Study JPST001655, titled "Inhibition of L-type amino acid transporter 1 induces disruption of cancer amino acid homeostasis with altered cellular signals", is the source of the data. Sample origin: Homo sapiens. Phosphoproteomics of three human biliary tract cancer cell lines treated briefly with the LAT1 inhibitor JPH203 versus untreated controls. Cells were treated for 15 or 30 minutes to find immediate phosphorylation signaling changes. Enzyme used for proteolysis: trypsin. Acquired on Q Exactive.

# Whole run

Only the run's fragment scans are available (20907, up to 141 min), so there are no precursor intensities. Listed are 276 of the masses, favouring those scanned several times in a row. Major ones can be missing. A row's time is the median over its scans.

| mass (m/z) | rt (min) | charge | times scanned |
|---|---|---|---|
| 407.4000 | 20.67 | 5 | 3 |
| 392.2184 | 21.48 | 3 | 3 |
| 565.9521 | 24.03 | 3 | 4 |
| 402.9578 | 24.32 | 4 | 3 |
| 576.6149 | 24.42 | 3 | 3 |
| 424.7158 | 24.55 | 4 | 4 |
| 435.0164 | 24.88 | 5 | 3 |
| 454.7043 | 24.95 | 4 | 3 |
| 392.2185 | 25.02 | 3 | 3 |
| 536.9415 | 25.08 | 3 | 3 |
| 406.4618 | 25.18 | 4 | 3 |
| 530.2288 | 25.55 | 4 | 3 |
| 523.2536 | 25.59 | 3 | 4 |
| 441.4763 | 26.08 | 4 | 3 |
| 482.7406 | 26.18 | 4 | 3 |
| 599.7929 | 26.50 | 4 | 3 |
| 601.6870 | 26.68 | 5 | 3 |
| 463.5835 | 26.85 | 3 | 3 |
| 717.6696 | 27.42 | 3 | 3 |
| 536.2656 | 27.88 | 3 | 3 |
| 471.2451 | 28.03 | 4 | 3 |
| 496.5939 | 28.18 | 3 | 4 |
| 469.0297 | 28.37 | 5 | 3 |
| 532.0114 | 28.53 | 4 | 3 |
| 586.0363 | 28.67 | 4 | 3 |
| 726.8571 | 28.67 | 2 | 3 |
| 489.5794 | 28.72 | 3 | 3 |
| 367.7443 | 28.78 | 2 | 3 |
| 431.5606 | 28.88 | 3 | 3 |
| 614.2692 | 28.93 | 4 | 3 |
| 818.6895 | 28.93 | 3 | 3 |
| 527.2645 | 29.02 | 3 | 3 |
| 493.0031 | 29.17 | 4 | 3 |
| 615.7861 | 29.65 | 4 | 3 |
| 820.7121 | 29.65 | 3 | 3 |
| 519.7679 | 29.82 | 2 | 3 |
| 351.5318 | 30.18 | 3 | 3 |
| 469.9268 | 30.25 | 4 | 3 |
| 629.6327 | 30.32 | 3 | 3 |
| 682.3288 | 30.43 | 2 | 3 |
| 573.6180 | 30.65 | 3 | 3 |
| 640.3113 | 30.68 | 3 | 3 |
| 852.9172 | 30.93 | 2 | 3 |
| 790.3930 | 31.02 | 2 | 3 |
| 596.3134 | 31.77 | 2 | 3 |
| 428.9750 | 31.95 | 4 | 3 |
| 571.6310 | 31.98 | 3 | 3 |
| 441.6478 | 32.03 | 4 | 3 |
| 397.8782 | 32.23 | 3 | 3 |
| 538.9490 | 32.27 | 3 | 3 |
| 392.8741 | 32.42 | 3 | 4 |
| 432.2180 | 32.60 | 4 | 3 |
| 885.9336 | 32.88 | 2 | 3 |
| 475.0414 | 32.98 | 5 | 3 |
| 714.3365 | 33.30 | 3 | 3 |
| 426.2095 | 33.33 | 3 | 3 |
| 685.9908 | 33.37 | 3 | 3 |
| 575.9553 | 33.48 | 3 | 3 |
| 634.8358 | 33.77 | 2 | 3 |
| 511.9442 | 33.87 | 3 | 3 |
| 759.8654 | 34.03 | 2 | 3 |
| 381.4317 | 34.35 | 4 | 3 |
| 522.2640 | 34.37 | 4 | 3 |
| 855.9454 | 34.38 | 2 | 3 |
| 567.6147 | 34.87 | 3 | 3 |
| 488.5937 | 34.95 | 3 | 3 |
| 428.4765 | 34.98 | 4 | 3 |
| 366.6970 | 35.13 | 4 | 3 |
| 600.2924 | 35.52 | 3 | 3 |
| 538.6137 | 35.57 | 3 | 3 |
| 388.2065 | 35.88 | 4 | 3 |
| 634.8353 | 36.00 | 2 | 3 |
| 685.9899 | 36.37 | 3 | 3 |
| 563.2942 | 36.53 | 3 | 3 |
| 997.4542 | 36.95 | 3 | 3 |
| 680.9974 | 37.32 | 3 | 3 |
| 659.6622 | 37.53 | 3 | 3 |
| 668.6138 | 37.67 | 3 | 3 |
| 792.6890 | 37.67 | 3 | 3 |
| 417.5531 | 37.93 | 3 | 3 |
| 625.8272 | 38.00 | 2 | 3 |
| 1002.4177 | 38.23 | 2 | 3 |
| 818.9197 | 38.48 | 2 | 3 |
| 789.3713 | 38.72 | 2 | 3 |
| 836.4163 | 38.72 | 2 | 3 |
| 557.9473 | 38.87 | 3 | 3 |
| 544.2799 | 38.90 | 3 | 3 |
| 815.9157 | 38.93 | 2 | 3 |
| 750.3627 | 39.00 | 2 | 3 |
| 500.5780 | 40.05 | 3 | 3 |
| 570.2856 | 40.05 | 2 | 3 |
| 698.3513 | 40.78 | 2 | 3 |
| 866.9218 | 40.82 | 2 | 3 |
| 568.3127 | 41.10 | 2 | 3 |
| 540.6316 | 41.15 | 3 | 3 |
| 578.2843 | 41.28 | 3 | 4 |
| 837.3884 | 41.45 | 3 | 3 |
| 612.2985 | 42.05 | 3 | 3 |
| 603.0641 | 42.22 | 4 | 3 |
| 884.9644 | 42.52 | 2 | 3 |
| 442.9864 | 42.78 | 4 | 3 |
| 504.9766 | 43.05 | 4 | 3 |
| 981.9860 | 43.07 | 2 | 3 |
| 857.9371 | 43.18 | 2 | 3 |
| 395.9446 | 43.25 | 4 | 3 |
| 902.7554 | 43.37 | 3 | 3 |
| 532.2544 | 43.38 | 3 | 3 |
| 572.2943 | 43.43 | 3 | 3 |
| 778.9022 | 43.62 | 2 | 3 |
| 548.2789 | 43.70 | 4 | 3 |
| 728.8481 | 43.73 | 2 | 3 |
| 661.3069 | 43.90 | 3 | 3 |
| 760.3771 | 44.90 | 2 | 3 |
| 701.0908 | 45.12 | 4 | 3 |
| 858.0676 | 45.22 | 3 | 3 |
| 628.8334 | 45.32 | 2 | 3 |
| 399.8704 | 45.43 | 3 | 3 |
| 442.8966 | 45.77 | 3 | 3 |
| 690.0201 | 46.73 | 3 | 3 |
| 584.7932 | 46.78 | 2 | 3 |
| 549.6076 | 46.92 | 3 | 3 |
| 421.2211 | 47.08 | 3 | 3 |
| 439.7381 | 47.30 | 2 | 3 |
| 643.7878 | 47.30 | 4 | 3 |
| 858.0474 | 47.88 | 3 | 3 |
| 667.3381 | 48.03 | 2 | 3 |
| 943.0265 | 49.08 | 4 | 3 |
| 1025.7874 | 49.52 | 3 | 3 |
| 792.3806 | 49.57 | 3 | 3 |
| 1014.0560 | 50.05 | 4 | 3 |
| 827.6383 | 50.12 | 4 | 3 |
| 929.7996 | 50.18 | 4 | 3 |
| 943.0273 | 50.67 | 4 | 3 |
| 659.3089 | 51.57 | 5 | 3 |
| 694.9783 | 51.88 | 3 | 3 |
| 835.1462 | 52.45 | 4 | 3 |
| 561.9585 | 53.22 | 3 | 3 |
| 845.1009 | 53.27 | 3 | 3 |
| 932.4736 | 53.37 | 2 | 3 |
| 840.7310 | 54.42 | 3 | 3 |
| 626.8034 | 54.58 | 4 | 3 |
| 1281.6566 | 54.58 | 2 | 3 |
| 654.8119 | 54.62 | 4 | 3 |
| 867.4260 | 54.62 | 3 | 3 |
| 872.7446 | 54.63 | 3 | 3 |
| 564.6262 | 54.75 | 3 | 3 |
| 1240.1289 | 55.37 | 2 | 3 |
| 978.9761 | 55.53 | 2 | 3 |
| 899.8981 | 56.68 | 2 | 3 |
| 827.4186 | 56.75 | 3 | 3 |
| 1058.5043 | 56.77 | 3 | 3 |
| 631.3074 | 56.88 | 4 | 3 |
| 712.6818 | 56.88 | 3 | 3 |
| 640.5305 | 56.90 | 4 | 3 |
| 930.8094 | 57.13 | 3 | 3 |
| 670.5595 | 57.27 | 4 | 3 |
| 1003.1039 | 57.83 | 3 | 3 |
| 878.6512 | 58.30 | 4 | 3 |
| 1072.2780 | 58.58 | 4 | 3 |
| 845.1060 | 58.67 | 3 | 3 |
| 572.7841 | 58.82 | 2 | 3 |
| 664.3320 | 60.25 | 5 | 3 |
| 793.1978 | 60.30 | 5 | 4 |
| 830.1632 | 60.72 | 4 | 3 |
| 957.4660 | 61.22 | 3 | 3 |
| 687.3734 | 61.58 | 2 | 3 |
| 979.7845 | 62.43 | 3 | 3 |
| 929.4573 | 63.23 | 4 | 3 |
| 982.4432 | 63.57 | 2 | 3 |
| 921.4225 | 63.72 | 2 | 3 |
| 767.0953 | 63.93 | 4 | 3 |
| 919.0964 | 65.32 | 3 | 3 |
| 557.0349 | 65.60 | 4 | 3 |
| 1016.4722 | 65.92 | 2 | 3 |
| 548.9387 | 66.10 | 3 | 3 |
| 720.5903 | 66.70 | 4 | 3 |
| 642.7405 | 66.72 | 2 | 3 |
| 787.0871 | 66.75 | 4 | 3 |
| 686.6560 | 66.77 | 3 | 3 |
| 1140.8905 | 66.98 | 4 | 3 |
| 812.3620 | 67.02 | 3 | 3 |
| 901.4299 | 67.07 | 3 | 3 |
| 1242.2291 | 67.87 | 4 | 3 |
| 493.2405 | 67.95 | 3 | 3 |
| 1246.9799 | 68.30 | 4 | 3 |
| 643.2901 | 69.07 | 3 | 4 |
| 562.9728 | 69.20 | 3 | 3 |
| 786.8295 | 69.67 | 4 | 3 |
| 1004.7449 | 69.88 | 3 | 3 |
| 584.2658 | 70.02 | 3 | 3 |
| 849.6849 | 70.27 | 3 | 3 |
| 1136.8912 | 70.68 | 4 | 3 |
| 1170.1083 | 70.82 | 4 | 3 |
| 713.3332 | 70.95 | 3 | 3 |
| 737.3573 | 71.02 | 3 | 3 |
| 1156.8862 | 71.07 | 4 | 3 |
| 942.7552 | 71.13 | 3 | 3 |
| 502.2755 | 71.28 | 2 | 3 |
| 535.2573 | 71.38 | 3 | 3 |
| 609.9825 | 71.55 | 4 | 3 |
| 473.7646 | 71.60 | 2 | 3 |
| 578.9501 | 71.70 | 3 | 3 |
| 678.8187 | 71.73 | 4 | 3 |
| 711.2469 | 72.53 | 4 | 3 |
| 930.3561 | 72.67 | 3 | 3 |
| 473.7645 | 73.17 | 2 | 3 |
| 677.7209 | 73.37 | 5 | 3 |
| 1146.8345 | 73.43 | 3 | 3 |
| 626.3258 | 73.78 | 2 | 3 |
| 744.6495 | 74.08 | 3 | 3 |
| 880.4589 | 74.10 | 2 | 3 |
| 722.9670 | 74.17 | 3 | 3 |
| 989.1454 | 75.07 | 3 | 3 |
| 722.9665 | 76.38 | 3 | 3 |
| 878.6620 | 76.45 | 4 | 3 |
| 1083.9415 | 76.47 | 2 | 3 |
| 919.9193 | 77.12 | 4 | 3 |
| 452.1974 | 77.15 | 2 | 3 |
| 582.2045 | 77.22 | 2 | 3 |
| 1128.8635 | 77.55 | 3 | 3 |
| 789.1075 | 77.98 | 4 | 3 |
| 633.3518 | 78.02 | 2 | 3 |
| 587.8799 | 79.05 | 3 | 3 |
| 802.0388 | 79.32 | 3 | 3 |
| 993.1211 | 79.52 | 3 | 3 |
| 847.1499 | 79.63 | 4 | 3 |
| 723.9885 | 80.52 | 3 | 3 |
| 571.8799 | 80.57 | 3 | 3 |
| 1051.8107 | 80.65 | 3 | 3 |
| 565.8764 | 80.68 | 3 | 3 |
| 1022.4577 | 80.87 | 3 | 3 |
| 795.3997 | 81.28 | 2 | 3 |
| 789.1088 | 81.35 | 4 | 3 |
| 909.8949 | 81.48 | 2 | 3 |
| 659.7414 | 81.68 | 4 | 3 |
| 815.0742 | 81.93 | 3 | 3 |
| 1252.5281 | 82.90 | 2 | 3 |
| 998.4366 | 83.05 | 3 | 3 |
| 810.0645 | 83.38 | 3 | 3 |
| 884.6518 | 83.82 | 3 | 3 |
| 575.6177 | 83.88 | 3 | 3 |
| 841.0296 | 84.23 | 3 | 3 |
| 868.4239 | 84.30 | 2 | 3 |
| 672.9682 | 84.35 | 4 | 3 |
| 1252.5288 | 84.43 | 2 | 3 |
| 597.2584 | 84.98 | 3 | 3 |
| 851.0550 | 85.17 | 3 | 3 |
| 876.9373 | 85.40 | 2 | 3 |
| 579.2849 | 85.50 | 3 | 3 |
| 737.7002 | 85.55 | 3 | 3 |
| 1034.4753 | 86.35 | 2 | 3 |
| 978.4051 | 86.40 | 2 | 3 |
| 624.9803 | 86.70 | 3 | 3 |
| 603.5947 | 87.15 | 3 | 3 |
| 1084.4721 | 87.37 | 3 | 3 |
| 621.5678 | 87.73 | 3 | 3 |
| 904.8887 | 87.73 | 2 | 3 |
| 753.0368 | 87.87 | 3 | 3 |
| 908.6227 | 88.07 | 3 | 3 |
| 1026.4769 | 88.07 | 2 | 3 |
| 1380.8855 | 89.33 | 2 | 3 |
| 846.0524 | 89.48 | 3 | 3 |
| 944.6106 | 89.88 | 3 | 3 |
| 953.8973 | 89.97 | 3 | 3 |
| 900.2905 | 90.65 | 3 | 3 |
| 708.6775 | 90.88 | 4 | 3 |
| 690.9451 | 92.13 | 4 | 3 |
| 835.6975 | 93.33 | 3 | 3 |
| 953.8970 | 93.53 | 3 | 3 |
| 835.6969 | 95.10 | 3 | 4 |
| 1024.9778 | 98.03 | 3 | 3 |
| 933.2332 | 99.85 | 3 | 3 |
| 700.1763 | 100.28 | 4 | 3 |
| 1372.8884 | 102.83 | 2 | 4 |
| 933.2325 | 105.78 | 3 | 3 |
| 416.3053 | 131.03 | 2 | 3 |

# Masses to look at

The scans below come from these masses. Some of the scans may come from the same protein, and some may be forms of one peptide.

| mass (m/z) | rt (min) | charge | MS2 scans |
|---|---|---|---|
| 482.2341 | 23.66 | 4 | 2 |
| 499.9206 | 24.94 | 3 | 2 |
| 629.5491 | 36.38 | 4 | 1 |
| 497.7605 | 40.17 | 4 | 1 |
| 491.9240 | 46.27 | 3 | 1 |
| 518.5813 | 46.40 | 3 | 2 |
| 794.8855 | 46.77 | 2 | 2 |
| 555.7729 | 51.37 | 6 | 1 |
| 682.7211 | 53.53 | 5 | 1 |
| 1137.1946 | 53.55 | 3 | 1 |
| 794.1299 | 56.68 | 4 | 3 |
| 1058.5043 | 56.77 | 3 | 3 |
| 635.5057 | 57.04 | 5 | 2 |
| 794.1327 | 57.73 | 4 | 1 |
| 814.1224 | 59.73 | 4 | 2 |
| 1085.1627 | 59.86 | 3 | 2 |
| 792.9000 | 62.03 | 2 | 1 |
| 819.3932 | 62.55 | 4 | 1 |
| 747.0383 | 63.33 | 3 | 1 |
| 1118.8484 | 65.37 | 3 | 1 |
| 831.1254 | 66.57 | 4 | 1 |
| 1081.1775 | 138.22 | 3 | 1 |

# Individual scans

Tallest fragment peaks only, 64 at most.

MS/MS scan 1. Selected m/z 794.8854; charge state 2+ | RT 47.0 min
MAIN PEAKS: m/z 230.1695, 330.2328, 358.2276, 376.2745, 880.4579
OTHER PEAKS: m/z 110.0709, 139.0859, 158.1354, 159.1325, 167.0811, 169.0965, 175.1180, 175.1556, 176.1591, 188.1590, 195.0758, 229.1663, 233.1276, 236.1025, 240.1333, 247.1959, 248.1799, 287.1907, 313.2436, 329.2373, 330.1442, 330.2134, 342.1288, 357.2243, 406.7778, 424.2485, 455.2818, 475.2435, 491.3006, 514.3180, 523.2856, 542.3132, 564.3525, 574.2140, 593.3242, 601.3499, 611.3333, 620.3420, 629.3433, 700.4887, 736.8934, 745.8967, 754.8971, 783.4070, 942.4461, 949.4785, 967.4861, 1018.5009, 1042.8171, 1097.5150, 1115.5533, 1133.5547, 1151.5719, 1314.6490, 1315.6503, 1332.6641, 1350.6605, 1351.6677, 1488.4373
Marked peaks: 376.2745 is y1; 491.3006 is y2; 620.3420 is y3; 783.4070 is y4; 880.4579 is y5; 358.2276 is b1; 455.2818 is b2; 542.3132 is b3; 949.4785 is y6-98; 475.2435 is y6-98^2; 1133.5547 is y8-98; 611.3333 is b4-98; 330.2328 is a1; 514.3180 is a3; 745.8967 is precursor-98^2; 230.1695 is tag ion
Proposed sequence: [TMT6plex]-QPSS[Phospho]PYEDK[TMT6plex] (very strong)

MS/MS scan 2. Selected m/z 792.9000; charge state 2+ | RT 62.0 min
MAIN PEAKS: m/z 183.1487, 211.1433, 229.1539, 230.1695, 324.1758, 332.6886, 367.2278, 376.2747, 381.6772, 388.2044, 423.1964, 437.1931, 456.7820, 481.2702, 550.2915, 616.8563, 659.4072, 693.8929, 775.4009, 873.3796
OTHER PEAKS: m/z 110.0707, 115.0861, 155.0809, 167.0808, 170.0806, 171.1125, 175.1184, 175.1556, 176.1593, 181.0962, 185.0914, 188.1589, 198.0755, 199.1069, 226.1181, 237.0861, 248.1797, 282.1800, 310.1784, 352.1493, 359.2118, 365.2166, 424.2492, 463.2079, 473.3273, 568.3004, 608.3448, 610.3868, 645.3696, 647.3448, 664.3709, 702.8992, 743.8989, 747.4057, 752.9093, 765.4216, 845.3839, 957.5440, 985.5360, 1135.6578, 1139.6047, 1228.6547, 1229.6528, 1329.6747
Marked peaks: 229.1539 is y2; 367.2278 is b1; 424.2492 is b2; 481.2702 is b3; 873.3796 is b6; 437.1931 is b6^2; 211.1433 is y2-18; 550.2915 is b4-98; 647.3448 is b5-98; 775.4009 is b6-98; 388.2044 is b6-98^2; 985.5360 is b8-98; 845.3839 is a6; 282.1800 is int. PLA; 110.0707 is imm(H); 230.1695 is tag ion
Proposed sequence: [TMT6plex]-HGGS[Phospho]PQPLATTPL (very strong)

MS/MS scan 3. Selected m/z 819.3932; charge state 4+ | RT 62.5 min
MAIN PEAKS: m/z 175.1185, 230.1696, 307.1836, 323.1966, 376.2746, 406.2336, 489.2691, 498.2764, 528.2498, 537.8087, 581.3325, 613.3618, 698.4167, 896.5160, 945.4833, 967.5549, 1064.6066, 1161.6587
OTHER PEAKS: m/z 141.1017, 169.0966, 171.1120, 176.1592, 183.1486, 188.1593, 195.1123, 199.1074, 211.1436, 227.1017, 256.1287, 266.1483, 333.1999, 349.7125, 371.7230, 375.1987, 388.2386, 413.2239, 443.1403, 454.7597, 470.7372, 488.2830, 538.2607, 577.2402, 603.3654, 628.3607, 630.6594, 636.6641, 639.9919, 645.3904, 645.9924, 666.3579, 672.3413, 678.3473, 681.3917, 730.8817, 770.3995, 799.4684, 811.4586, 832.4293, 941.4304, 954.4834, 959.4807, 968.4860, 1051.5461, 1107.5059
Marked peaks: 175.1185 is y1; 375.1987 is y3; 488.2830 is y4; 698.4167 is y6; 349.7125 is y6^2; 799.4684 is y7; 896.5160 is y8; 967.5549 is y9; 1064.6066 is y10; 1161.6587 is y11; 581.3325 is y11^2; 1051.5461 is y20^2; 388.2386 is b2; 645.3904 is b4; 323.1966 is b4^2; 371.7230 is b5^2; 681.3917 is y6-17; 628.3607 is b4-17; 811.4586 is b6-98; 406.2336 is b6-98^2; 454.7597 is b7-98^2; 538.2607 is b8-98^2; 141.1017 is int. PA-28; 169.0966 is int. PA; 171.1120 is int. PT-28; 183.1486 is int. PL-28; 195.1123 is int. PP; 199.1074 is int. PT; 211.1436 is int. PL; 227.1017 is int. PE; 256.1287 is int. TGP; 266.1483 is int. PPA; 230.1696 is tag ion
Proposed sequence: [TMT6plex]-SATRPS[Phospho]PS[Phospho]PERSSTGPEPPAPTPLLAER (moderate)

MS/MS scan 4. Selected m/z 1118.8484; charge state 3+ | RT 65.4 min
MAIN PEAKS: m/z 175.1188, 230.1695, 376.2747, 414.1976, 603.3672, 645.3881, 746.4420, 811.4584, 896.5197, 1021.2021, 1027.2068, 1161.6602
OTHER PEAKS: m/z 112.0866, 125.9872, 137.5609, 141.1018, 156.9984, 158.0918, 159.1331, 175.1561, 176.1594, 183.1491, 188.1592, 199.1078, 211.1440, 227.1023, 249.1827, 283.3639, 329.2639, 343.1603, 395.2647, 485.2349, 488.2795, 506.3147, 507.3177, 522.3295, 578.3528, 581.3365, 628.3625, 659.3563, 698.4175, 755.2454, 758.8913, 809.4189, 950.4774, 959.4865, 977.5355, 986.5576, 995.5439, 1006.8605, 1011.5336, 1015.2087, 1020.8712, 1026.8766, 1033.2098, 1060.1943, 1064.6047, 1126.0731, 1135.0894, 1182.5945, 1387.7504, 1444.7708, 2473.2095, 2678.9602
Marked peaks: 175.1188 is y1; 488.2795 is y4; 698.4175 is y6; 896.5197 is y8; 1064.6047 is y10; 1161.6602 is y11; 581.3365 is y11^2; 1387.7504 is y13; 1444.7708 is y14; 645.3881 is b4; 158.0918 is y1-17; 628.3625 is b4-17; 811.4584 is b6-98; 995.5439 is b8-98; 395.2647 is int. PLLA; 522.3295 is int. PTPLL; 112.0866 is imm(R-17); 230.1695 is tag ion
Proposed sequence: [TMT6plex]-SATRPS[Phospho]PSPERSS[Phospho]T[Phospho]GPEPPAPTPLLAER (very weak) / [TMT6plex]-SATRPS[Phospho]PSPERS[Phospho]ST[Phospho]GPEPPAPTPLLAER (very weak) / [TMT6plex]-SATRPSPS[Phospho]PERSS[Phospho]T[Phospho]GPEPPAPTPLLAER (very weak) / [TMT6plex]-SATRPSPS[Phospho]PERS[Phospho]ST[Phospho]GPEPPAPTPLLAER (very weak)
These differ only in where the modification sits.

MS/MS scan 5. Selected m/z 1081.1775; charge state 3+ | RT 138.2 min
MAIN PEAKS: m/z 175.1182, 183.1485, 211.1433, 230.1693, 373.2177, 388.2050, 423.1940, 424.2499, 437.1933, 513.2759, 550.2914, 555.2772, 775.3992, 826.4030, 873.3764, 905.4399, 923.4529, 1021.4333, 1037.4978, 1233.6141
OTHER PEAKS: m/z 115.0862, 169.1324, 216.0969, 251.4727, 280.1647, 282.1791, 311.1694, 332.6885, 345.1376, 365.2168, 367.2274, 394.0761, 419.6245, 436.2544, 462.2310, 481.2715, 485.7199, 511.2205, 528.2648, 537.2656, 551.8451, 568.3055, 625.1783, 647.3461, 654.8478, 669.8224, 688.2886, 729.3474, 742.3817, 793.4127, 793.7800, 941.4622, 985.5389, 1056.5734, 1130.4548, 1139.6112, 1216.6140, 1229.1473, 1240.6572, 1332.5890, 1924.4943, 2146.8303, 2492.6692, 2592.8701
Against scan 2, this peptide measures about 1656.73 Da heavier. Recurring here: scan 2's b1, b2, b3, b6 and b6^2.
Marked peaks: 175.1182 is y1; 373.2177 is y3; 1021.4333 is y9; 511.2205 is y9^2; 367.2274 is b1; 424.2499 is b2; 481.2715 is b3; 873.3764 is b6; 437.1933 is b6^2; 485.7199 is b7^2; 513.2759 is y5-98; 729.3474 is y7-98; 826.4030 is y8-98; 923.4529 is y9-98; 462.2310 is y9-98^2; 1037.4978 is y10-98; 1233.6141 is y12-98; 550.2914 is b4-98; 647.3461 is b5-98; 775.3992 is b6-98; 388.2050 is b6-98^2; 985.5389 is b8-98; 1056.5734 is b9-98; 669.8224 is b11-18^2; 183.1485 is int. PL-28; 211.1433 is int. PL; 216.0969 is int. SQ; 282.1791 is int. PLA; 311.1694 is int. PVN; 345.1376 is int. SQE; 436.2544 is int. PQPL; 555.2772 is int. PLSQE; 230.1693 is tag ion
Proposed sequence: [TMT6plex]-HGGS[Phospho]PQPLATTPLSQEPVNPPSEAS[Phospho]PTR (very strong)

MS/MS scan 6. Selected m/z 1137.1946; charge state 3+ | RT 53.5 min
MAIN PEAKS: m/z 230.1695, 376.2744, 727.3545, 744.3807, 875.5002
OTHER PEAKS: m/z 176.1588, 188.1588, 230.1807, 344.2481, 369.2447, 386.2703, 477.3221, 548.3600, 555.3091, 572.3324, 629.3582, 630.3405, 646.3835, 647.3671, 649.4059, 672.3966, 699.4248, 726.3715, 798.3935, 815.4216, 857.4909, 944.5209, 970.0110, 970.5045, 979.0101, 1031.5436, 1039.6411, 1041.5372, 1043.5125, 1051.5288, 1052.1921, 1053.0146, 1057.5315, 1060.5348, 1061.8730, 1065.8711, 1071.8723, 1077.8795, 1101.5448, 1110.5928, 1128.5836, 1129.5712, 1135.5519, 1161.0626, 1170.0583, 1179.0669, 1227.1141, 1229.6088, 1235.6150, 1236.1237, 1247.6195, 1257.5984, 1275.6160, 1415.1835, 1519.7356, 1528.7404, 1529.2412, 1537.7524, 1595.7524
Marked peaks: 376.2744 is y1; 477.3221 is y2; 548.3600 is y3; 649.4059 is y4; 875.5002 is y6; 386.2703 is b1; 572.3324 is b3; 629.3582 is b4; 744.3807 is b5; 815.4216 is b6; 1275.6160 is b10; 857.4909 is y6-18; 944.5209 is y7-98; 555.3091 is b3-17; 726.3715 is b5-18; 727.3545 is b5-17; 798.3935 is b6-17; 1041.5372 is b8-18; 1257.5984 is b10-18; 1043.5125 is b18-98^2; 1135.5519 is b20-98^2; 1247.6195 is a10; 230.1695 is tag ion
Proposed sequence: [TMT6plex]-RGEGDAPFSEPGTTS[Phospho]TQRPSS[Phospho]PETATK[TMT6plex] (very weak) / [TMT6plex]-RGEGDAPFSEPGTT[Phospho]STQRPSS[Phospho]PETATK[TMT6plex] (very weak) / [TMT6plex]-RGEGDAPFSEPGT[Phospho]TSTQRPSS[Phospho]PETATK[TMT6plex] (very weak) / [TMT6plex]-RGEGDAPFSEPGTTST[Phospho]QRPSS[Phospho]PETATK[TMT6plex] (very weak)
These differ only in where the modification sits.

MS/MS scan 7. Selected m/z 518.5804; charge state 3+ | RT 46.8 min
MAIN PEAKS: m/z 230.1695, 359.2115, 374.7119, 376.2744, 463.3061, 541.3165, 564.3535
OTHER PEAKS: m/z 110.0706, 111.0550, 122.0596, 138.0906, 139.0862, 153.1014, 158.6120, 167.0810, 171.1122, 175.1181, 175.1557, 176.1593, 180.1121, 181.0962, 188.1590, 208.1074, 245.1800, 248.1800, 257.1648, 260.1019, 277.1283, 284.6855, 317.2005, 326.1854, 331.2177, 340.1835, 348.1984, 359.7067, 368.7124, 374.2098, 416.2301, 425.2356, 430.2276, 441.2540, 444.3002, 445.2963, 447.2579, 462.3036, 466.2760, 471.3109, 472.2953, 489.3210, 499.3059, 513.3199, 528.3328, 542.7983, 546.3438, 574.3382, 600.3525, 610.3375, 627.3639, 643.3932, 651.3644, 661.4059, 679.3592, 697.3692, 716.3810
Marked peaks: 376.2744 is y1; 463.3061 is y2; 564.3535 is y3; 661.4059 is y4; 359.2115 is b1; 472.2953 is b2; 445.2963 is y2-18; 546.3438 is y3-18; 643.3932 is y4-18; 541.3165 is b3-98; 331.2177 is a1; 444.3002 is a2; 230.1695 is tag ion
Proposed sequence: [TMT6plex]-EIS[Phospho]SS[Phospho]PTSK[TMT6plex] (weak) / [TMT6plex]-EISS[Phospho]S[Phospho]PTSK[TMT6plex] (very weak) / [TMT6plex]-EIS[Phospho]S[Phospho]SPTSK[TMT6plex] (very weak)
These differ only in where the modification sits.

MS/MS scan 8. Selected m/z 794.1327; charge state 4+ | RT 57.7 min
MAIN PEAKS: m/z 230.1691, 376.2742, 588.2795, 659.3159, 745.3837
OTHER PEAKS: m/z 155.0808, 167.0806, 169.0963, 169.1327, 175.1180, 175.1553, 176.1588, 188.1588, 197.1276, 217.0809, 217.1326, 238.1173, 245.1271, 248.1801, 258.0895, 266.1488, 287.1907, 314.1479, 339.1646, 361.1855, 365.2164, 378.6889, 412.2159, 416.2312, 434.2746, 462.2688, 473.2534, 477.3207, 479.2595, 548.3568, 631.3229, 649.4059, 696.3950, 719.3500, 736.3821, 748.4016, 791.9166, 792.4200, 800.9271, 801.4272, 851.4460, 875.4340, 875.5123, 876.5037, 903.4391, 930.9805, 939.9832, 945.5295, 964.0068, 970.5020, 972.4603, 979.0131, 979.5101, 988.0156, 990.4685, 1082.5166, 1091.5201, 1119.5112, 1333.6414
Marked peaks: 376.2742 is y1; 477.3207 is y2; 548.3568 is y3; 649.4059 is y4; 287.1907 is b1; 416.2312 is b2; 473.2534 is b3; 588.2795 is b4; 659.3159 is b5; 903.4391 is b7; 990.4685 is b8; 1119.5112 is b9; 800.9271 is y13-98^2; 851.4460 is y14-98^2; 979.0131 is y17-98^2; 972.4603 is b8-18; 631.3229 is a5; 1091.5201 is a9; 155.0808 is int. PG; 169.0963 is int. AP; 217.0809 is int. SE; 217.1326 is int. PF-28; 245.1271 is int. PF; 230.1691 is tag ion; 801.4272 is y13-98^2+i; 979.5101 is y17-98^2+i
Proposed sequence: [TMT6plex]-GEGDAPFSEPGTTSTQRPSS[Phospho]PETATK[TMT6plex] (weak) / [TMT6plex]-GEGDAPFSEPGTTSTQRPS[Phospho]SPETATK[TMT6plex] (very weak) / [TMT6plex]-GEGDAPFSEPGTTS[Phospho]TQRPSSPETATK[TMT6plex] (very weak) / [TMT6plex]-GEGDAPFSEPGTTST[Phospho]QRPSSPETATK[TMT6plex] (very weak)
These differ only in where the modification sits.

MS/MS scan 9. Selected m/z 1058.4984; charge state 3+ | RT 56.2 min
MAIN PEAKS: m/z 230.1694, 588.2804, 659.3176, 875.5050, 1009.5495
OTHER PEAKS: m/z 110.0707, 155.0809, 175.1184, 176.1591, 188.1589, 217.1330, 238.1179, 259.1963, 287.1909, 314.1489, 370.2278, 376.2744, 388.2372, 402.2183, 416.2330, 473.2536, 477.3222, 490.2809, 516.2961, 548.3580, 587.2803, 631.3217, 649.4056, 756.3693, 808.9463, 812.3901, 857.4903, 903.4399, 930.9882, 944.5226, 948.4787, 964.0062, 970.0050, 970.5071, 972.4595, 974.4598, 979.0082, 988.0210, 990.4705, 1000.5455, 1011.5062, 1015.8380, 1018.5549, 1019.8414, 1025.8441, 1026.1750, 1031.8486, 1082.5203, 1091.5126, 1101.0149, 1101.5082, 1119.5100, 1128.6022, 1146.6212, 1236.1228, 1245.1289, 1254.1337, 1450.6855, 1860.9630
Marked peaks: 376.2744 is y1; 477.3222 is y2; 548.3580 is y3; 649.4056 is y4; 875.5050 is y6; 287.1909 is b1; 416.2330 is b2; 473.2536 is b3; 588.2804 is b4; 659.3176 is b5; 756.3693 is b6; 903.4399 is b7; 990.4705 is b8; 1119.5100 is b9; 974.4598 is b17^2; 857.4903 is y6-18; 944.5226 is y7-98; 1128.6022 is y9-98; 979.0082 is y17-98^2; 972.4595 is b8-18; 1101.5082 is b9-18; 1101.0149 is b20-98^2; 259.1963 is a1; 388.2372 is a2; 631.3217 is a5; 1091.5126 is a9; 1025.8441 is precursor-98^3; 155.0809 is int. PG; 230.1694 is tag ion; 1026.1750 is precursor-98^3+i
Proposed sequence: [TMT6plex]-GEGDAPFSEPGTTSTQRPSS[Phospho]PETATK[TMT6plex] (moderate)

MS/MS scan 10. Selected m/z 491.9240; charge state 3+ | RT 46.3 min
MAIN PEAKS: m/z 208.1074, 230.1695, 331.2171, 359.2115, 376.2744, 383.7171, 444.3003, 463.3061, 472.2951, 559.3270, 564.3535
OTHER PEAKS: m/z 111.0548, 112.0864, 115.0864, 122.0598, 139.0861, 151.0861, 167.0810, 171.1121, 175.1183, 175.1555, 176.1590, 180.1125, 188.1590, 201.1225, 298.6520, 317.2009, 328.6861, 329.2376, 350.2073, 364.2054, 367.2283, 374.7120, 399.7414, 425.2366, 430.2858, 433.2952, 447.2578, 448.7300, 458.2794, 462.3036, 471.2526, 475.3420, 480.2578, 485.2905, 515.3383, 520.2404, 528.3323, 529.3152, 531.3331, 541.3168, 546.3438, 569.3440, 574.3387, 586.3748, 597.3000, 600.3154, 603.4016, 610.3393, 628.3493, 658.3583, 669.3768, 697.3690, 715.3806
Marked peaks: 376.2744 is y1; 463.3061 is y2; 564.3535 is y3; 359.2115 is b1; 472.2951 is b2; 559.3270 is b3; 546.3438 is y3-18; 541.3168 is b3-18; 628.3493 is b4-18; 715.3806 is b5-98; 331.2171 is a1; 444.3003 is a2; 531.3331 is a3; 201.1225 is int. IS; 230.1695 is tag ion
Proposed sequence: [TMT6plex]-EISSS[Phospho]PTSK[TMT6plex] (strong) / [TMT6plex]-EISS[Phospho]SPTSK[TMT6plex] (very weak)
These differ only in where the modification sits.

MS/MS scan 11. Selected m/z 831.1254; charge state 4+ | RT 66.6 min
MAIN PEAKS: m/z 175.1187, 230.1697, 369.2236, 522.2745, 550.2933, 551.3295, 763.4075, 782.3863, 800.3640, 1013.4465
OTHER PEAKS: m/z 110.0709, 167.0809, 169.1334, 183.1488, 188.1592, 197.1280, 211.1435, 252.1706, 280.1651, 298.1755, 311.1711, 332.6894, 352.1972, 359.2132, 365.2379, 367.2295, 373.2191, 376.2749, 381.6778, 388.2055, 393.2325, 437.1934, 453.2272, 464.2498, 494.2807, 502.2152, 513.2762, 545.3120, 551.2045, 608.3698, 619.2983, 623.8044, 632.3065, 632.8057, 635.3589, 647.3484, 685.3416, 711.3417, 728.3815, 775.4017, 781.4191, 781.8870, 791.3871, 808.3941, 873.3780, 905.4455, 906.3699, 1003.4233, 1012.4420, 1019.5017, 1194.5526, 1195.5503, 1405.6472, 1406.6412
Relative to scan 5, this peptide measures about 79.96 Da heavier. The peaks in common include that scan's b1, b6, b6^2, y1 and y3. Moved by the same mass, divided by the ion's charge: scan 5's y9^2 to 551.2045.
Marked peaks: 175.1187 is y1; 373.2191 is y3; 551.2045 is y9^2; 367.2295 is b1; 873.3780 is b6; 437.1934 is b6^2; 513.2762 is y5-98; 906.3699 is y8-98; 1003.4233 is y9-98; 502.2152 is y9-98^2; 550.2933 is b4-98; 647.3484 is b5-98; 775.4017 is b6-98; 388.2055 is b6-98^2; 619.2983 is b10-18^2; 110.0709 is imm(H); 230.1697 is tag ion
Proposed sequence: [TMT6plex]-HGGS[Phospho]PQPLATTPLSQEPVNPPS[Phospho]EAS[Phospho]PTR (strong)

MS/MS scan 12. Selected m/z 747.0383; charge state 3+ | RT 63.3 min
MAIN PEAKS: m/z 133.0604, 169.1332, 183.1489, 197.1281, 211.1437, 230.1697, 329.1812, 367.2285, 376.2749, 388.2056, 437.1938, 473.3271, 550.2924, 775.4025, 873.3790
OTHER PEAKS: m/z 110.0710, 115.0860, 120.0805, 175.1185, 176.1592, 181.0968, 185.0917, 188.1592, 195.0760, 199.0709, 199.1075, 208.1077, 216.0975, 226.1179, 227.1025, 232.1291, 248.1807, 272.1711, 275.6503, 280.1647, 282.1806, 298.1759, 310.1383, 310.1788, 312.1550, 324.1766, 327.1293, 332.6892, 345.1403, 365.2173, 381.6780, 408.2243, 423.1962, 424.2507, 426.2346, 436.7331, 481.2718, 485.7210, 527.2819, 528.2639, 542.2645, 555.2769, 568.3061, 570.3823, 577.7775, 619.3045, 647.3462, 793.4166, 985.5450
Compared with scan 2, the neutral mass is about 654.31 Da heavier. Recurring here: that scan's b1, b2, b3, b6 and b6^2.
Marked peaks: 133.0604 is y1; 232.1291 is y2; 329.1812 is y3; 367.2285 is b1; 424.2507 is b2; 481.2718 is b3; 873.3790 is b6; 437.1938 is b6^2; 485.7210 is b7^2; 542.2645 is b8^2; 577.7775 is b9^2; 312.1550 is y3-17; 550.2924 is b4-98; 275.6503 is b4-98^2; 647.3462 is b5-98; 324.1766 is b5-98^2; 775.4025 is b6-98; 388.2056 is b6-98^2; 436.7331 is b7-98^2; 985.5450 is b8-98; 619.3045 is b10-18^2; 280.1647 is int. PLS-18; 282.1806 is int. PLA; 298.1759 is int. PLS; 327.1293 is int. SQE-18; 345.1403 is int. SQE; 426.2346 is int. PLSQ; 555.2769 is int. PLSQE; 110.0710 is imm(H); 230.1697 is tag ion
Proposed sequence: [TMT6plex]-HGGS[Phospho]PQPLATTPLSQEPVN (very strong)

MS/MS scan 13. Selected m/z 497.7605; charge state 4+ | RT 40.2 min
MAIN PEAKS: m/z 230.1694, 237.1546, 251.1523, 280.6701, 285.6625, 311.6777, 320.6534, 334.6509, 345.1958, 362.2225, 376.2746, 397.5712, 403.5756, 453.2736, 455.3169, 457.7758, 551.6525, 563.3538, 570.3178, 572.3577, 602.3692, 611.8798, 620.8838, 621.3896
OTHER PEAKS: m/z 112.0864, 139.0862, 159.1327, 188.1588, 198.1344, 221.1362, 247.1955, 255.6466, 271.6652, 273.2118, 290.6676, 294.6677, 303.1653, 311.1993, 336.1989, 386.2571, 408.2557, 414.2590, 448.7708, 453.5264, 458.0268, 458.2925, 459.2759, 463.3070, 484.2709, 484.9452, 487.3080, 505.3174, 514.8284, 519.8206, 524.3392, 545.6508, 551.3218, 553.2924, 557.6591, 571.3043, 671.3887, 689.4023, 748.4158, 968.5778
Marked peaks: 376.2746 is y1; 505.3174 is y2; 602.3692 is y3; 345.1958 is b1; 251.1523 is b2^2; 334.6509 is b3^2; 487.3080 is y2-18; 671.3887 is y4-98; 336.1989 is y4-98^2; 514.8284 is y5-98^2; 563.3538 is y6-98^2; 611.8798 is y7-98^2; 484.2709 is b2-17; 570.3178 is b3-98; 285.6625 is b3-98^2; 112.0864 is imm(R-17); 230.1694 is tag ion
Proposed sequence: [TMT6plex]-DRS[Phospho]PPK[TMT6plex]S[Phospho]PEK[TMT6plex] (very strong)

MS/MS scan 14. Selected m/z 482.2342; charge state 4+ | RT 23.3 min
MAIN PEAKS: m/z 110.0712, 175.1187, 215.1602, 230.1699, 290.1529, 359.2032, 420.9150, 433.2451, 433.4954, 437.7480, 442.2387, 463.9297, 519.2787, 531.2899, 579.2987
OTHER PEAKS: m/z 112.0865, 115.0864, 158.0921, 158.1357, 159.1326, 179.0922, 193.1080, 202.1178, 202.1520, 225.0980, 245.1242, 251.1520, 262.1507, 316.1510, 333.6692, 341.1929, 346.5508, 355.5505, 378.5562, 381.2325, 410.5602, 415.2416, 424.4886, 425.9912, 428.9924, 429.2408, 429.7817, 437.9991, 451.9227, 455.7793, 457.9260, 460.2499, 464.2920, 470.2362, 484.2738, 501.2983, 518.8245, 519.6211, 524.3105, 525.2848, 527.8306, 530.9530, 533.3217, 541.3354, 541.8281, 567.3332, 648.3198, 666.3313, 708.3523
Marked peaks: 175.1187 is y1; 262.1507 is y2; 359.2032 is y3; 501.2983 is b2; 251.1520 is b2^2; 429.7817 is b3^2; 158.0921 is y1-17; 245.1242 is y2-17; 341.1929 is y3-18; 442.2387 is y4-98; 579.2987 is y5-98; 290.1529 is y5-98^2; 666.3313 is y6-98; 333.6692 is y6-98^2; 484.2738 is b2-17; 464.2920 is b4-98^2; 110.0712 is imm(H); 112.0865 is imm(R-17); 230.1699 is tag ion
Proposed sequence: [TMT6plex]-RDK[TMT6plex]S[Phospho]HSHT[Phospho]PSR (strong)

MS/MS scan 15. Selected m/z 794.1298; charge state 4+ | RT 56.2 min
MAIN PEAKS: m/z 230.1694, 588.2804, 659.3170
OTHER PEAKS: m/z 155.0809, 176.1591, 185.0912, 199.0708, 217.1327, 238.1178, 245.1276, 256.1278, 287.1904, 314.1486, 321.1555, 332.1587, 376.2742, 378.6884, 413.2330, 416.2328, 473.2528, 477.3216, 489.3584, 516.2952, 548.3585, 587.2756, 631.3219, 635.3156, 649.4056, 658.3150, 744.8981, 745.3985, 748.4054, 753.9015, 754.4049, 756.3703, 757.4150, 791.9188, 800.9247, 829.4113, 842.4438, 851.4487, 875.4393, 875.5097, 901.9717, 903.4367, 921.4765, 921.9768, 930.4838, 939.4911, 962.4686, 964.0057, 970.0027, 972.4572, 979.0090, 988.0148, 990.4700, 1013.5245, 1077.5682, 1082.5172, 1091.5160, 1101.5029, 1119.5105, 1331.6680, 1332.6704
Marked peaks: 376.2742 is y1; 477.3216 is y2; 548.3585 is y3; 649.4056 is y4; 287.1904 is b1; 416.2328 is b2; 473.2528 is b3; 588.2804 is b4; 659.3170 is b5; 756.3703 is b6; 903.4367 is b7; 990.4700 is b8; 1119.5105 is b9; 757.4150 is y12-98^2; 800.9247 is y13-98^2; 851.4487 is y14-98^2; 901.9717 is y15-98^2; 930.4838 is y16-98^2; 979.0090 is y17-98^2; 972.4572 is b8-18; 1101.5029 is b9-18; 631.3219 is a5; 875.4393 is a7; 962.4686 is a8; 1091.5160 is a9; 155.0809 is int. PG; 185.0912 is int. PS; 217.1327 is int. PF-28; 238.1178 is int. PGT-18; 245.1276 is int. PF; 256.1278 is int. PGT; 314.1486 is int. PFS-18; 332.1587 is int. PFS; 230.1694 is tag ion
Proposed sequence: [TMT6plex]-GEGDAPFSEPGTTSTQRPSS[Phospho]PETATK[TMT6plex] (moderate) / [TMT6plex]-GEGDAPFSEPGTTSTQRPS[Phospho]SPETATK[TMT6plex] (very weak) / [TMT6plex]-GEGDAPFSEPGTTST[Phospho]QRPSSPETATK[TMT6plex] (very weak)
These differ only in where the modification sits.

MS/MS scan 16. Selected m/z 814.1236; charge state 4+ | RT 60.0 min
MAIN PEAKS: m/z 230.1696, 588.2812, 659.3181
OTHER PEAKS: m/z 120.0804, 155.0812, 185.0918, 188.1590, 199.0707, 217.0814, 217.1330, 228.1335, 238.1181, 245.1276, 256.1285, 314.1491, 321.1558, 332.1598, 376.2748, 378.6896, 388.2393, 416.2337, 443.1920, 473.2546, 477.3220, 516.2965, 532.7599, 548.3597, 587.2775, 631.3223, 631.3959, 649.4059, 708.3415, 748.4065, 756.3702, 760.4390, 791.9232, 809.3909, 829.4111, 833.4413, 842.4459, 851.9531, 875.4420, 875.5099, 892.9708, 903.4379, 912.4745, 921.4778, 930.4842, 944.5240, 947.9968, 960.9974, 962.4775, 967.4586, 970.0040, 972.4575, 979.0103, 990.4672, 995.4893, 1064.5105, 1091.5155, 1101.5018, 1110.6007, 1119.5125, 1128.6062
Marked peaks: 376.2748 is y1; 477.3220 is y2; 548.3597 is y3; 649.4059 is y4; 416.2337 is b2; 473.2546 is b3; 588.2812 is b4; 659.3181 is b5; 756.3702 is b6; 903.4379 is b7; 990.4672 is b8; 1119.5125 is b9; 631.3959 is y4-18; 760.4390 is y5-18; 944.5240 is y7-98; 1128.6062 is y9-98; 972.4575 is b8-18; 1101.5018 is b9-18; 388.2393 is a2; 631.3223 is a5; 875.4420 is a7; 962.4775 is a8; 1091.5155 is a9; 155.0812 is int. PG; 185.0918 is int. PS; 199.0707 is int. SE-18; 217.0814 is int. SE; 217.1330 is int. PF-28; 238.1181 is int. PGT-18; 245.1276 is int. PF; 256.1285 is int. PGT; 314.1491 is int. PFS-18; 332.1598 is int. PFS; 120.0804 is imm(F); 230.1696 is tag ion
Proposed sequence: [TMT6plex]-GEGDAPFSEPGTTS[Phospho]TQRPSS[Phospho]PETATK[TMT6plex] (very weak) / [TMT6plex]-GEGDAPFSEPGTT[Phospho]STQRPSS[Phospho]PETATK[TMT6plex] (very weak) / [TMT6plex]-GEGDAPFSEPGTTST[Phospho]QRPSS[Phospho]PETATK[TMT6plex] (very weak) / [TMT6plex]-GEGDAPFSEPGT[Phospho]TSTQRPSS[Phospho]PETATK[TMT6plex] (very weak)
These differ only in where the modification sits.

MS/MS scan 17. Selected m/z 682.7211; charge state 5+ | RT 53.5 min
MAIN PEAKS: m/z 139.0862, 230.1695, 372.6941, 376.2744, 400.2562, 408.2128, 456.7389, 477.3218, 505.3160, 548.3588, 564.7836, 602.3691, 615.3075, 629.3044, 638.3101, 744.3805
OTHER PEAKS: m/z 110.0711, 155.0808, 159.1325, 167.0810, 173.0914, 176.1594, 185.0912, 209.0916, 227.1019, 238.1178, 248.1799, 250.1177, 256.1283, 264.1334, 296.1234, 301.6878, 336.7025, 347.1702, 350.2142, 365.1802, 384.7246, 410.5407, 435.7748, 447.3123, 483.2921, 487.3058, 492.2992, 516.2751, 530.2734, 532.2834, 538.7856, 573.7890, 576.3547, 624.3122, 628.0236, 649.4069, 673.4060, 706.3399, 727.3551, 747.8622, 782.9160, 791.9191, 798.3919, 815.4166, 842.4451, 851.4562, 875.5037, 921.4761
Marked peaks: 376.2744 is y1; 477.3218 is y2; 548.3588 is y3; 649.4069 is y4; 875.5037 is y6; 744.3805 is b5; 372.6941 is b5^2; 815.4166 is b6; 408.2128 is b6^2; 456.7389 is b7^2; 530.2734 is b8^2; 516.2751 is y8-98^2; 851.4562 is y14-98^2; 727.3551 is b5-17; 798.3919 is b6-17; 564.7836 is b9-98^2; 629.3044 is b10-98^2; 706.3399 is b12-98^2; 155.0808 is int. PG; 167.0810 is int. PS-18; 173.0914 is int. TA; 185.0912 is int. PS; 209.0916 is int. EP-18; 227.1019 is int. EP; 238.1178 is int. PGT-18; 256.1283 is int. PGT; 230.1695 is tag ion
Proposed sequence: [TMT6plex]-RGEGDAPFS[Phospho]EPGTTSTQRPSS[Phospho]PETATK[TMT6plex] (very weak) / [TMT6plex]-RGEGDAPFS[Phospho]EPGTTS[Phospho]TQRPSSPETATK[TMT6plex] (very weak) / [TMT6plex]-RGEGDAPFS[Phospho]EPGTTST[Phospho]QRPSSPETATK[TMT6plex] (very weak) / [TMT6plex]-RGEGDAPFS[Phospho]EPGTTSTQRPS[Phospho]SPETATK[TMT6plex] (very weak)
These differ only in where the modification sits.

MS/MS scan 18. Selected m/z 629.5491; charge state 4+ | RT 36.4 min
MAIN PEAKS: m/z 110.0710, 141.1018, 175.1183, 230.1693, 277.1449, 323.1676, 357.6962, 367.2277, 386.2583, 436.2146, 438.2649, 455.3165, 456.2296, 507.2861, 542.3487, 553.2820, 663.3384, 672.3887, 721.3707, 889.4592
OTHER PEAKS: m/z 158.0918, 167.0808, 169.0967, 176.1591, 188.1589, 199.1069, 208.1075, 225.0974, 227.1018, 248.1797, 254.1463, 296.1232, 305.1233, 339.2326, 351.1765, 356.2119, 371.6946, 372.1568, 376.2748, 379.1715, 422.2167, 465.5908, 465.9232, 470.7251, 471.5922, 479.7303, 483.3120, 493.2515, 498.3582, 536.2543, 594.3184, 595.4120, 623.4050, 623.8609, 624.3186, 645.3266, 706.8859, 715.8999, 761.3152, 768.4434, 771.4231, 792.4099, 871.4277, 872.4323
Marked peaks: 175.1183 is y1; 456.2296 is y4; 553.2820 is y5; 277.1449 is y5^2; 624.3186 is y6; 721.3707 is y7; 792.4099 is y8; 889.4592 is y9; 623.8609 is y10^2; 672.3887 is y11^2; 715.8999 is y12^2; 367.2277 is b1; 438.2649 is b2; 158.0918 is y1-17; 536.2543 is y5-17; 872.4323 is y9-17; 771.4231 is y13-18^2; 507.2861 is b3-98; 254.1463 is b3-98^2; 594.3184 is b4-98; 761.3152 is b5-98; 339.2326 is a1; 141.1018 is int. PA-28; 169.0967 is int. PA; 199.1069 is int. PE-28; 225.0974 is int. SH; 227.1018 is int. PE; 323.1676 is int. PAPG; 379.1715 is int. PGSH; 455.3165 is int. PK[TMT6plex]; 542.3487 is int. SPK[TMT6plex]; 623.4050 is int. PK[TMT6plex]PA; 768.4434 is int. PESPK[TMT6plex]; 110.0710 is imm(H); 230.1693 is tag ion
Proposed sequence: [TMT6plex]-HAS[Phospho]SS[Phospho]PESPK[TMT6plex]PAPAPGSHR (weak) / [TMT6plex]-HAS[Phospho]SSPES[Phospho]PK[TMT6plex]PAPAPGSHR (very weak) / [TMT6plex]-HASS[Phospho]S[Phospho]PESPK[TMT6plex]PAPAPGSHR (very weak)
These differ only in where the modification sits.

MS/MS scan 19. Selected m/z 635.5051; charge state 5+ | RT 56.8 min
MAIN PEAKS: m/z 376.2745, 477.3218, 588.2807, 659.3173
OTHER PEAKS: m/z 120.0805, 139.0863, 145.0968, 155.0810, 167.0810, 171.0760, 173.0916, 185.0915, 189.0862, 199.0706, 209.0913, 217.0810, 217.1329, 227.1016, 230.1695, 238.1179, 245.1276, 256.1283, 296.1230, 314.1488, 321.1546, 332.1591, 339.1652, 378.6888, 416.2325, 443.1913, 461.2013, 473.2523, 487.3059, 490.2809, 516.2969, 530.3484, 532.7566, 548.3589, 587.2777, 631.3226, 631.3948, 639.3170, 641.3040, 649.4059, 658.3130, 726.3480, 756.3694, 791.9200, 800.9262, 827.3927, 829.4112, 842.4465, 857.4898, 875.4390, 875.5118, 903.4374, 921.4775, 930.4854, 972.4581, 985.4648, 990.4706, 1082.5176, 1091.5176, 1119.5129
Marked peaks: 376.2745 is y1; 477.3218 is y2; 548.3589 is y3; 649.4059 is y4; 416.2325 is b2; 473.2523 is b3; 588.2807 is b4; 659.3173 is b5; 756.3694 is b6; 903.4374 is b7; 990.4706 is b8; 1119.5129 is b9; 530.3484 is y3-18; 631.3948 is y4-18; 857.4898 is y6-18; 800.9262 is y13-98^2; 930.4854 is y16-98^2; 641.3040 is b5-18; 972.4581 is b8-18; 631.3226 is a5; 875.4390 is a7; 1091.5176 is a9; 145.0968 is int. TA-28; 155.0810 is int. PG; 167.0810 is int. PS-18; 171.0760 is int. TS-18; 173.0916 is int. TA; 185.0915 is int. PS; 189.0862 is int. TS; 199.0706 is int. SE-18; 209.0913 is int. EP-18; 217.0810 is int. SE; 217.1329 is int. PF-28; 227.1016 is int. EP; 238.1179 is int. PGT-18; 245.1276 is int. PF; 256.1283 is int. PGT; 314.1488 is int. PFS-18; 332.1591 is int. PFS; 461.2013 is int. PFSE; 120.0805 is imm(F); 230.1695 is tag ion
Proposed sequence: [TMT6plex]-GEGDAPFSEPGTTSTQRPSS[Phospho]PETATK[TMT6plex] (moderate) / [TMT6plex]-GEGDAPFSEPGTTSTQRPS[Phospho]SPETATK[TMT6plex] (very weak) / [TMT6plex]-GEGDAPFSEPGTTS[Phospho]TQRPSSPETATK[TMT6plex] (very weak) / [TMT6plex]-GEGDAPFSEPGTTST[Phospho]QRPSSPETATK[TMT6plex] (very weak)
These differ only in where the modification sits.

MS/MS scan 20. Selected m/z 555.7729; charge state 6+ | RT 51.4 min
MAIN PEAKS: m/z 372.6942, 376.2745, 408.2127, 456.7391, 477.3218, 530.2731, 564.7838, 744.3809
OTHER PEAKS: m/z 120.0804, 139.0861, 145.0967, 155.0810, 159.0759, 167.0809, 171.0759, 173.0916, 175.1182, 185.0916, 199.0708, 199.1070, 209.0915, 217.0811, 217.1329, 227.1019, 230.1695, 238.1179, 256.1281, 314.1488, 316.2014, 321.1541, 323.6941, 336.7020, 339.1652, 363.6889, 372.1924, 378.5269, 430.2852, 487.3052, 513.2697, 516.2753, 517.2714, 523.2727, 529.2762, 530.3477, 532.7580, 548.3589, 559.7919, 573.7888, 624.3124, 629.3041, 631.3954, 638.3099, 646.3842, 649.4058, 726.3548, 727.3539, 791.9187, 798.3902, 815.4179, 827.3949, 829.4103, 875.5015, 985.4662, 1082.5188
Marked peaks: 376.2745 is y1; 477.3218 is y2; 548.3589 is y3; 649.4058 is y4; 875.5015 is y6; 744.3809 is b5; 372.6942 is b5^2; 815.4179 is b6; 408.2127 is b6^2; 456.7391 is b7^2; 530.2731 is b8^2; 573.7888 is b9^2; 638.3099 is b10^2; 530.3477 is y3-18; 631.3954 is y4-18; 316.2014 is y4-18^2; 516.2753 is y8-98^2; 727.3539 is b5-17; 363.6889 is b5-18^2; 798.3902 is b6-17; 564.7838 is b9-18^2; 629.3041 is b10-18^2; 145.0967 is int. TA-28; 155.0810 is int. PG; 159.0759 is int. GT; 167.0809 is int. PS-18; 173.0916 is int. TA; 185.0916 is int. PS; 199.0708 is int. SE-18; 199.1070 is int. EP-28; 209.0915 is int. EP-18; 217.0811 is int. SE; 227.1019 is int. EP; 238.1179 is int. PGT-18; 256.1281 is int. PGT; 120.0804 is imm(F); 230.1695 is tag ion
Proposed sequence: [TMT6plex]-RGEGDAPFSEPGTTSTQRPSS[Phospho]PETATK[TMT6plex] (very weak) / [TMT6plex]-RGEGDAPFS[Phospho]EPGTTSTQRPSSPETATK[TMT6plex] (very weak) / [TMT6plex]-RGEGDAPFSEPGTTS[Phospho]TQRPSSPETATK[TMT6plex] (very weak) / [TMT6plex]-RGEGDAPFSEPGTTSTQRPS[Phospho]SPETATK[TMT6plex] (very weak)
These differ only in where the modification sits.

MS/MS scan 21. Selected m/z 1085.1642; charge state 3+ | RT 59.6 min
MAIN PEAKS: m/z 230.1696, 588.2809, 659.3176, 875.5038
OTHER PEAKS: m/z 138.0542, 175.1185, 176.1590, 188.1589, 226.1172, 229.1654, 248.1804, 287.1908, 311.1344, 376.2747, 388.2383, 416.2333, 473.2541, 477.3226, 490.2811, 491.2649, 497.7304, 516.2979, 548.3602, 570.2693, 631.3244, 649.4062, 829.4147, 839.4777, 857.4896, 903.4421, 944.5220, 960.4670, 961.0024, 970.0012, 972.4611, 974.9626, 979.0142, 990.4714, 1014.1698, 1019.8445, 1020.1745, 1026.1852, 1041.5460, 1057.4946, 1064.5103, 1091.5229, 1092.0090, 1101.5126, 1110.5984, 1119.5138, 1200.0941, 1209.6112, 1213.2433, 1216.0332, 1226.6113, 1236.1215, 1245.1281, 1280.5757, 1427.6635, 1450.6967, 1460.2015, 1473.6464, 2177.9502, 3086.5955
Marked peaks: 376.2747 is y1; 477.3226 is y2; 548.3602 is y3; 649.4062 is y4; 875.5038 is y6; 287.1908 is b1; 416.2333 is b2; 473.2541 is b3; 588.2809 is b4; 659.3176 is b5; 903.4421 is b7; 990.4714 is b8; 1119.5138 is b9; 857.4896 is y6-18; 944.5220 is y7-98; 570.2693 is b4-18; 972.4611 is b8-18; 1101.5126 is b9-18; 1057.4946 is b19-98^2; 388.2383 is a2; 631.3244 is a5; 1091.5229 is a9; 230.1696 is tag ion
Proposed sequence: [TMT6plex]-GEGDAPFSEPGTTSTQRPS[Phospho]S[Phospho]PETATK[TMT6plex] (very weak) / [TMT6plex]-GEGDAPFSEPGTTS[Phospho]TQRPSS[Phospho]PETATK[TMT6plex] (very weak) / [TMT6plex]-GEGDAPFSEPGT[Phospho]TSTQRPSS[Phospho]PETATK[TMT6plex] (very weak) / [TMT6plex]-GEGDAPFSEPGTT[Phospho]STQRPSS[Phospho]PETATK[TMT6plex] (very weak)
These differ only in where the modification sits.

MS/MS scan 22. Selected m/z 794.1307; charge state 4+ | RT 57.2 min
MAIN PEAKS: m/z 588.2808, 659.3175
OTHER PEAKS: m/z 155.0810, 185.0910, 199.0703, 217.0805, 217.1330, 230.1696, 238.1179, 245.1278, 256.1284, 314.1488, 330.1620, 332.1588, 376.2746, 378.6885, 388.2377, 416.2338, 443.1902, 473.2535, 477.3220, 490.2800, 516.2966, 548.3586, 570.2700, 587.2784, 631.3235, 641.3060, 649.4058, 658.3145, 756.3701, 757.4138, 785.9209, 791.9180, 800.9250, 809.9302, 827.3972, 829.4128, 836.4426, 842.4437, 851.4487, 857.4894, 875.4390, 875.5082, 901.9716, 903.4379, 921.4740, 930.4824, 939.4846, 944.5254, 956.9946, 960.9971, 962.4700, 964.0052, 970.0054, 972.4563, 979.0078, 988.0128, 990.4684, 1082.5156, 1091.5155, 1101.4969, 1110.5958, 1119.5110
Marked peaks: 376.2746 is y1; 477.3220 is y2; 548.3586 is y3; 649.4058 is y4; 875.5082 is y6; 416.2338 is b2; 473.2535 is b3; 588.2808 is b4; 659.3175 is b5; 756.3701 is b6; 903.4379 is b7; 990.4684 is b8; 1119.5110 is b9; 857.4894 is y6-18; 944.5254 is y7-98; 757.4138 is y12-98^2; 800.9250 is y13-98^2; 851.4487 is y14-98^2; 901.9716 is y15-98^2; 930.4824 is y16-98^2; 979.0078 is y17-98^2; 570.2700 is b4-18; 641.3060 is b5-18; 972.4563 is b8-18; 1101.4969 is b9-18; 388.2377 is a2; 631.3235 is a5; 875.4390 is a7; 962.4700 is a8; 1091.5155 is a9; 155.0810 is int. PG; 185.0910 is int. PS; 199.0703 is int. SE-18; 217.0805 is int. SE; 217.1330 is int. PF-28; 238.1179 is int. PGT-18; 245.1278 is int. PF; 256.1284 is int. PGT; 314.1488 is int. PFS-18; 332.1588 is int. PFS; 230.1696 is tag ion
Proposed sequence: [TMT6plex]-GEGDAPFSEPGTTSTQRPSS[Phospho]PETATK[TMT6plex] (strong) / [TMT6plex]-GEGDAPFSEPGTTSTQRPS[Phospho]SPETATK[TMT6plex] (very weak)
These differ only in where the modification sits.

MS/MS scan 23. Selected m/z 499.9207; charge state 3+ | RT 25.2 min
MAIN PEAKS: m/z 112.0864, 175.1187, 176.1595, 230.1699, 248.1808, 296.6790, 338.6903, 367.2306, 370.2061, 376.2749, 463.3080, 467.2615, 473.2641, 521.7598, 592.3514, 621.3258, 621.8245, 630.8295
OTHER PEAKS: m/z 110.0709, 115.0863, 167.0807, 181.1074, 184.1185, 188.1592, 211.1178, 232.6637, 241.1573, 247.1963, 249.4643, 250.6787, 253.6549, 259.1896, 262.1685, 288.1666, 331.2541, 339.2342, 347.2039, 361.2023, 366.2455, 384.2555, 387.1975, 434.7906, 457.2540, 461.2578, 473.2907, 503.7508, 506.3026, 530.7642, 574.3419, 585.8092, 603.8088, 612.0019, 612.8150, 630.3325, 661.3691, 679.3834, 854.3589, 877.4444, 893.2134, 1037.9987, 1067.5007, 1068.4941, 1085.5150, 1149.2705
Marked peaks: 376.2749 is y1; 463.3080 is y2; 592.3514 is y3; 296.6790 is y3^2; 679.3834 is y4; 367.2306 is b1; 184.1185 is b1^2; 262.1685 is b2^2; 574.3419 is y3-18; 288.1666 is y3-17^2; 661.3691 is y4-18; 877.4444 is y6-98; 506.3026 is b2-17; 253.6549 is b2-17^2; 361.2023 is b4-98^2; 339.2342 is a1; 467.2615 is precursor-98^3; 110.0709 is imm(H); 112.0864 is imm(R-17); 230.1699 is tag ion
Proposed sequence: [TMT6plex]-HRS[Phospho]ESESK[TMT6plex] (weak) / [TMT6plex]-HRSES[Phospho]ESK[TMT6plex] (very weak)
These differ only in where the modification sits.

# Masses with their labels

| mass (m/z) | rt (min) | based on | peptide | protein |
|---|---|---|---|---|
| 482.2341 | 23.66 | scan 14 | [TMT6plex]-RDK[TMT6plex]S[Phospho]HSHT[Phospho]PSR | SRRM2 |
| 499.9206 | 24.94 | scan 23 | [TMT6plex]-HRS[Phospho]ESESK[TMT6plex] (site uncertain) | SRRM2 |
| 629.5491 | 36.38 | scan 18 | [TMT6plex]-HAS[Phospho]SS[Phospho]PESPK[TMT6plex]PAPAPGSHR (uncertain) | SRRM2, if the peptide is right |
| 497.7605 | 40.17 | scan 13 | [TMT6plex]-DRS[Phospho]PPK[TMT6plex]S[Phospho]PEK[TMT6plex] | SRRM2 |
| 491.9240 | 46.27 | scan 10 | [TMT6plex]-EISSS[Phospho]PTSK[TMT6plex] (site uncertain) | SRRM2 |
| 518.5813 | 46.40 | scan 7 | [TMT6plex]-EIS[Phospho]SS[Phospho]PTSK[TMT6plex] (site uncertain) | SRRM2 |
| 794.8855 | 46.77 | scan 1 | [TMT6plex]-QPSS[Phospho]PYEDK[TMT6plex] | SRRM2 |
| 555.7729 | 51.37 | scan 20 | [TMT6plex]-RGEGDAPFSEPGTTSTQRPSS[Phospho]PETATK[TMT6plex] (only a guess) | SRRM2, if the peptide is right |
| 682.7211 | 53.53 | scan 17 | [TMT6plex]-RGEGDAPFS[Phospho]EPGTTSTQRPSS[Phospho]PETATK[TMT6plex] (only a guess) | SRRM2, if the peptide is right |
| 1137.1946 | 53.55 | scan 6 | [TMT6plex]-RGEGDAPFSEPGTTS[Phospho]TQRPSS[Phospho]PETATK[TMT6plex] (only a guess) | SRRM2, if the peptide is right |
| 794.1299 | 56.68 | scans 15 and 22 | [TMT6plex]-GEGDAPFSEPGTTSTQRPSS[Phospho]PETATK[TMT6plex] (site uncertain) | SRRM2 |
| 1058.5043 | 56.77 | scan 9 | [TMT6plex]-GEGDAPFSEPGTTSTQRPSS[Phospho]PETATK[TMT6plex] (uncertain) | SRRM2, if the peptide is right |
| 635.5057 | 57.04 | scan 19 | [TMT6plex]-GEGDAPFSEPGTTSTQRPSS[Phospho]PETATK[TMT6plex] (site uncertain) | SRRM2 |
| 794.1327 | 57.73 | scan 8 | [TMT6plex]-GEGDAPFSEPGTTSTQRPSS[Phospho]PETATK[TMT6plex] (site uncertain) | SRRM2 |
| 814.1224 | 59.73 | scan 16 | [TMT6plex]-GEGDAPFSEPGTTS[Phospho]TQRPSS[Phospho]PETATK[TMT6plex] (only a guess) | SRRM2, if the peptide is right |
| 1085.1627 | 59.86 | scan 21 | [TMT6plex]-GEGDAPFSEPGTTSTQRPS[Phospho]S[Phospho]PETATK[TMT6plex] (site uncertain) | SRRM2 |
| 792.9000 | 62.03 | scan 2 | [TMT6plex]-HGGS[Phospho]PQPLATTPL | SRRM2 |
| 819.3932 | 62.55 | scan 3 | [TMT6plex]-SATRPS[Phospho]PS[Phospho]PERSSTGPEPPAPTPLLAER (uncertain) | SRRM2, if the peptide is right |
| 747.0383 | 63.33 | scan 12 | [TMT6plex]-HGGS[Phospho]PQPLATTPLSQEPVN | SRRM2 |
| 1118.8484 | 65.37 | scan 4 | [TMT6plex]-SATRPS[Phospho]PSPERSS[Phospho]T[Phospho]GPEPPAPTPLLAER (only a guess) | SRRM2, if the peptide is right |
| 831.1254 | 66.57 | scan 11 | [TMT6plex]-HGGS[Phospho]PQPLATTPLSQEPVNPPS[Phospho]EAS[Phospho]PTR | SRRM2 |
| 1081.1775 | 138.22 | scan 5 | [TMT6plex]-HGGS[Phospho]PQPLATTPLSQEPVNPPSEAS[Phospho]PTR | SRRM2 |

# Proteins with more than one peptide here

- Scans 1, 2, 5, 7, 8, 10, 11, 12, 13, 14, 15, 19, 21, 22 and 23: 9 peptides of Serine/arginine repetitive matrix protein 2 (SRRM2, Q9UQ35). These scans cover residues 218-225, 304-338, 374-411, 452-460 and 469-479 of its 2752 residues. Scans 3, 4, 6, 9, 16, 17, 18 and 20 may belong here too.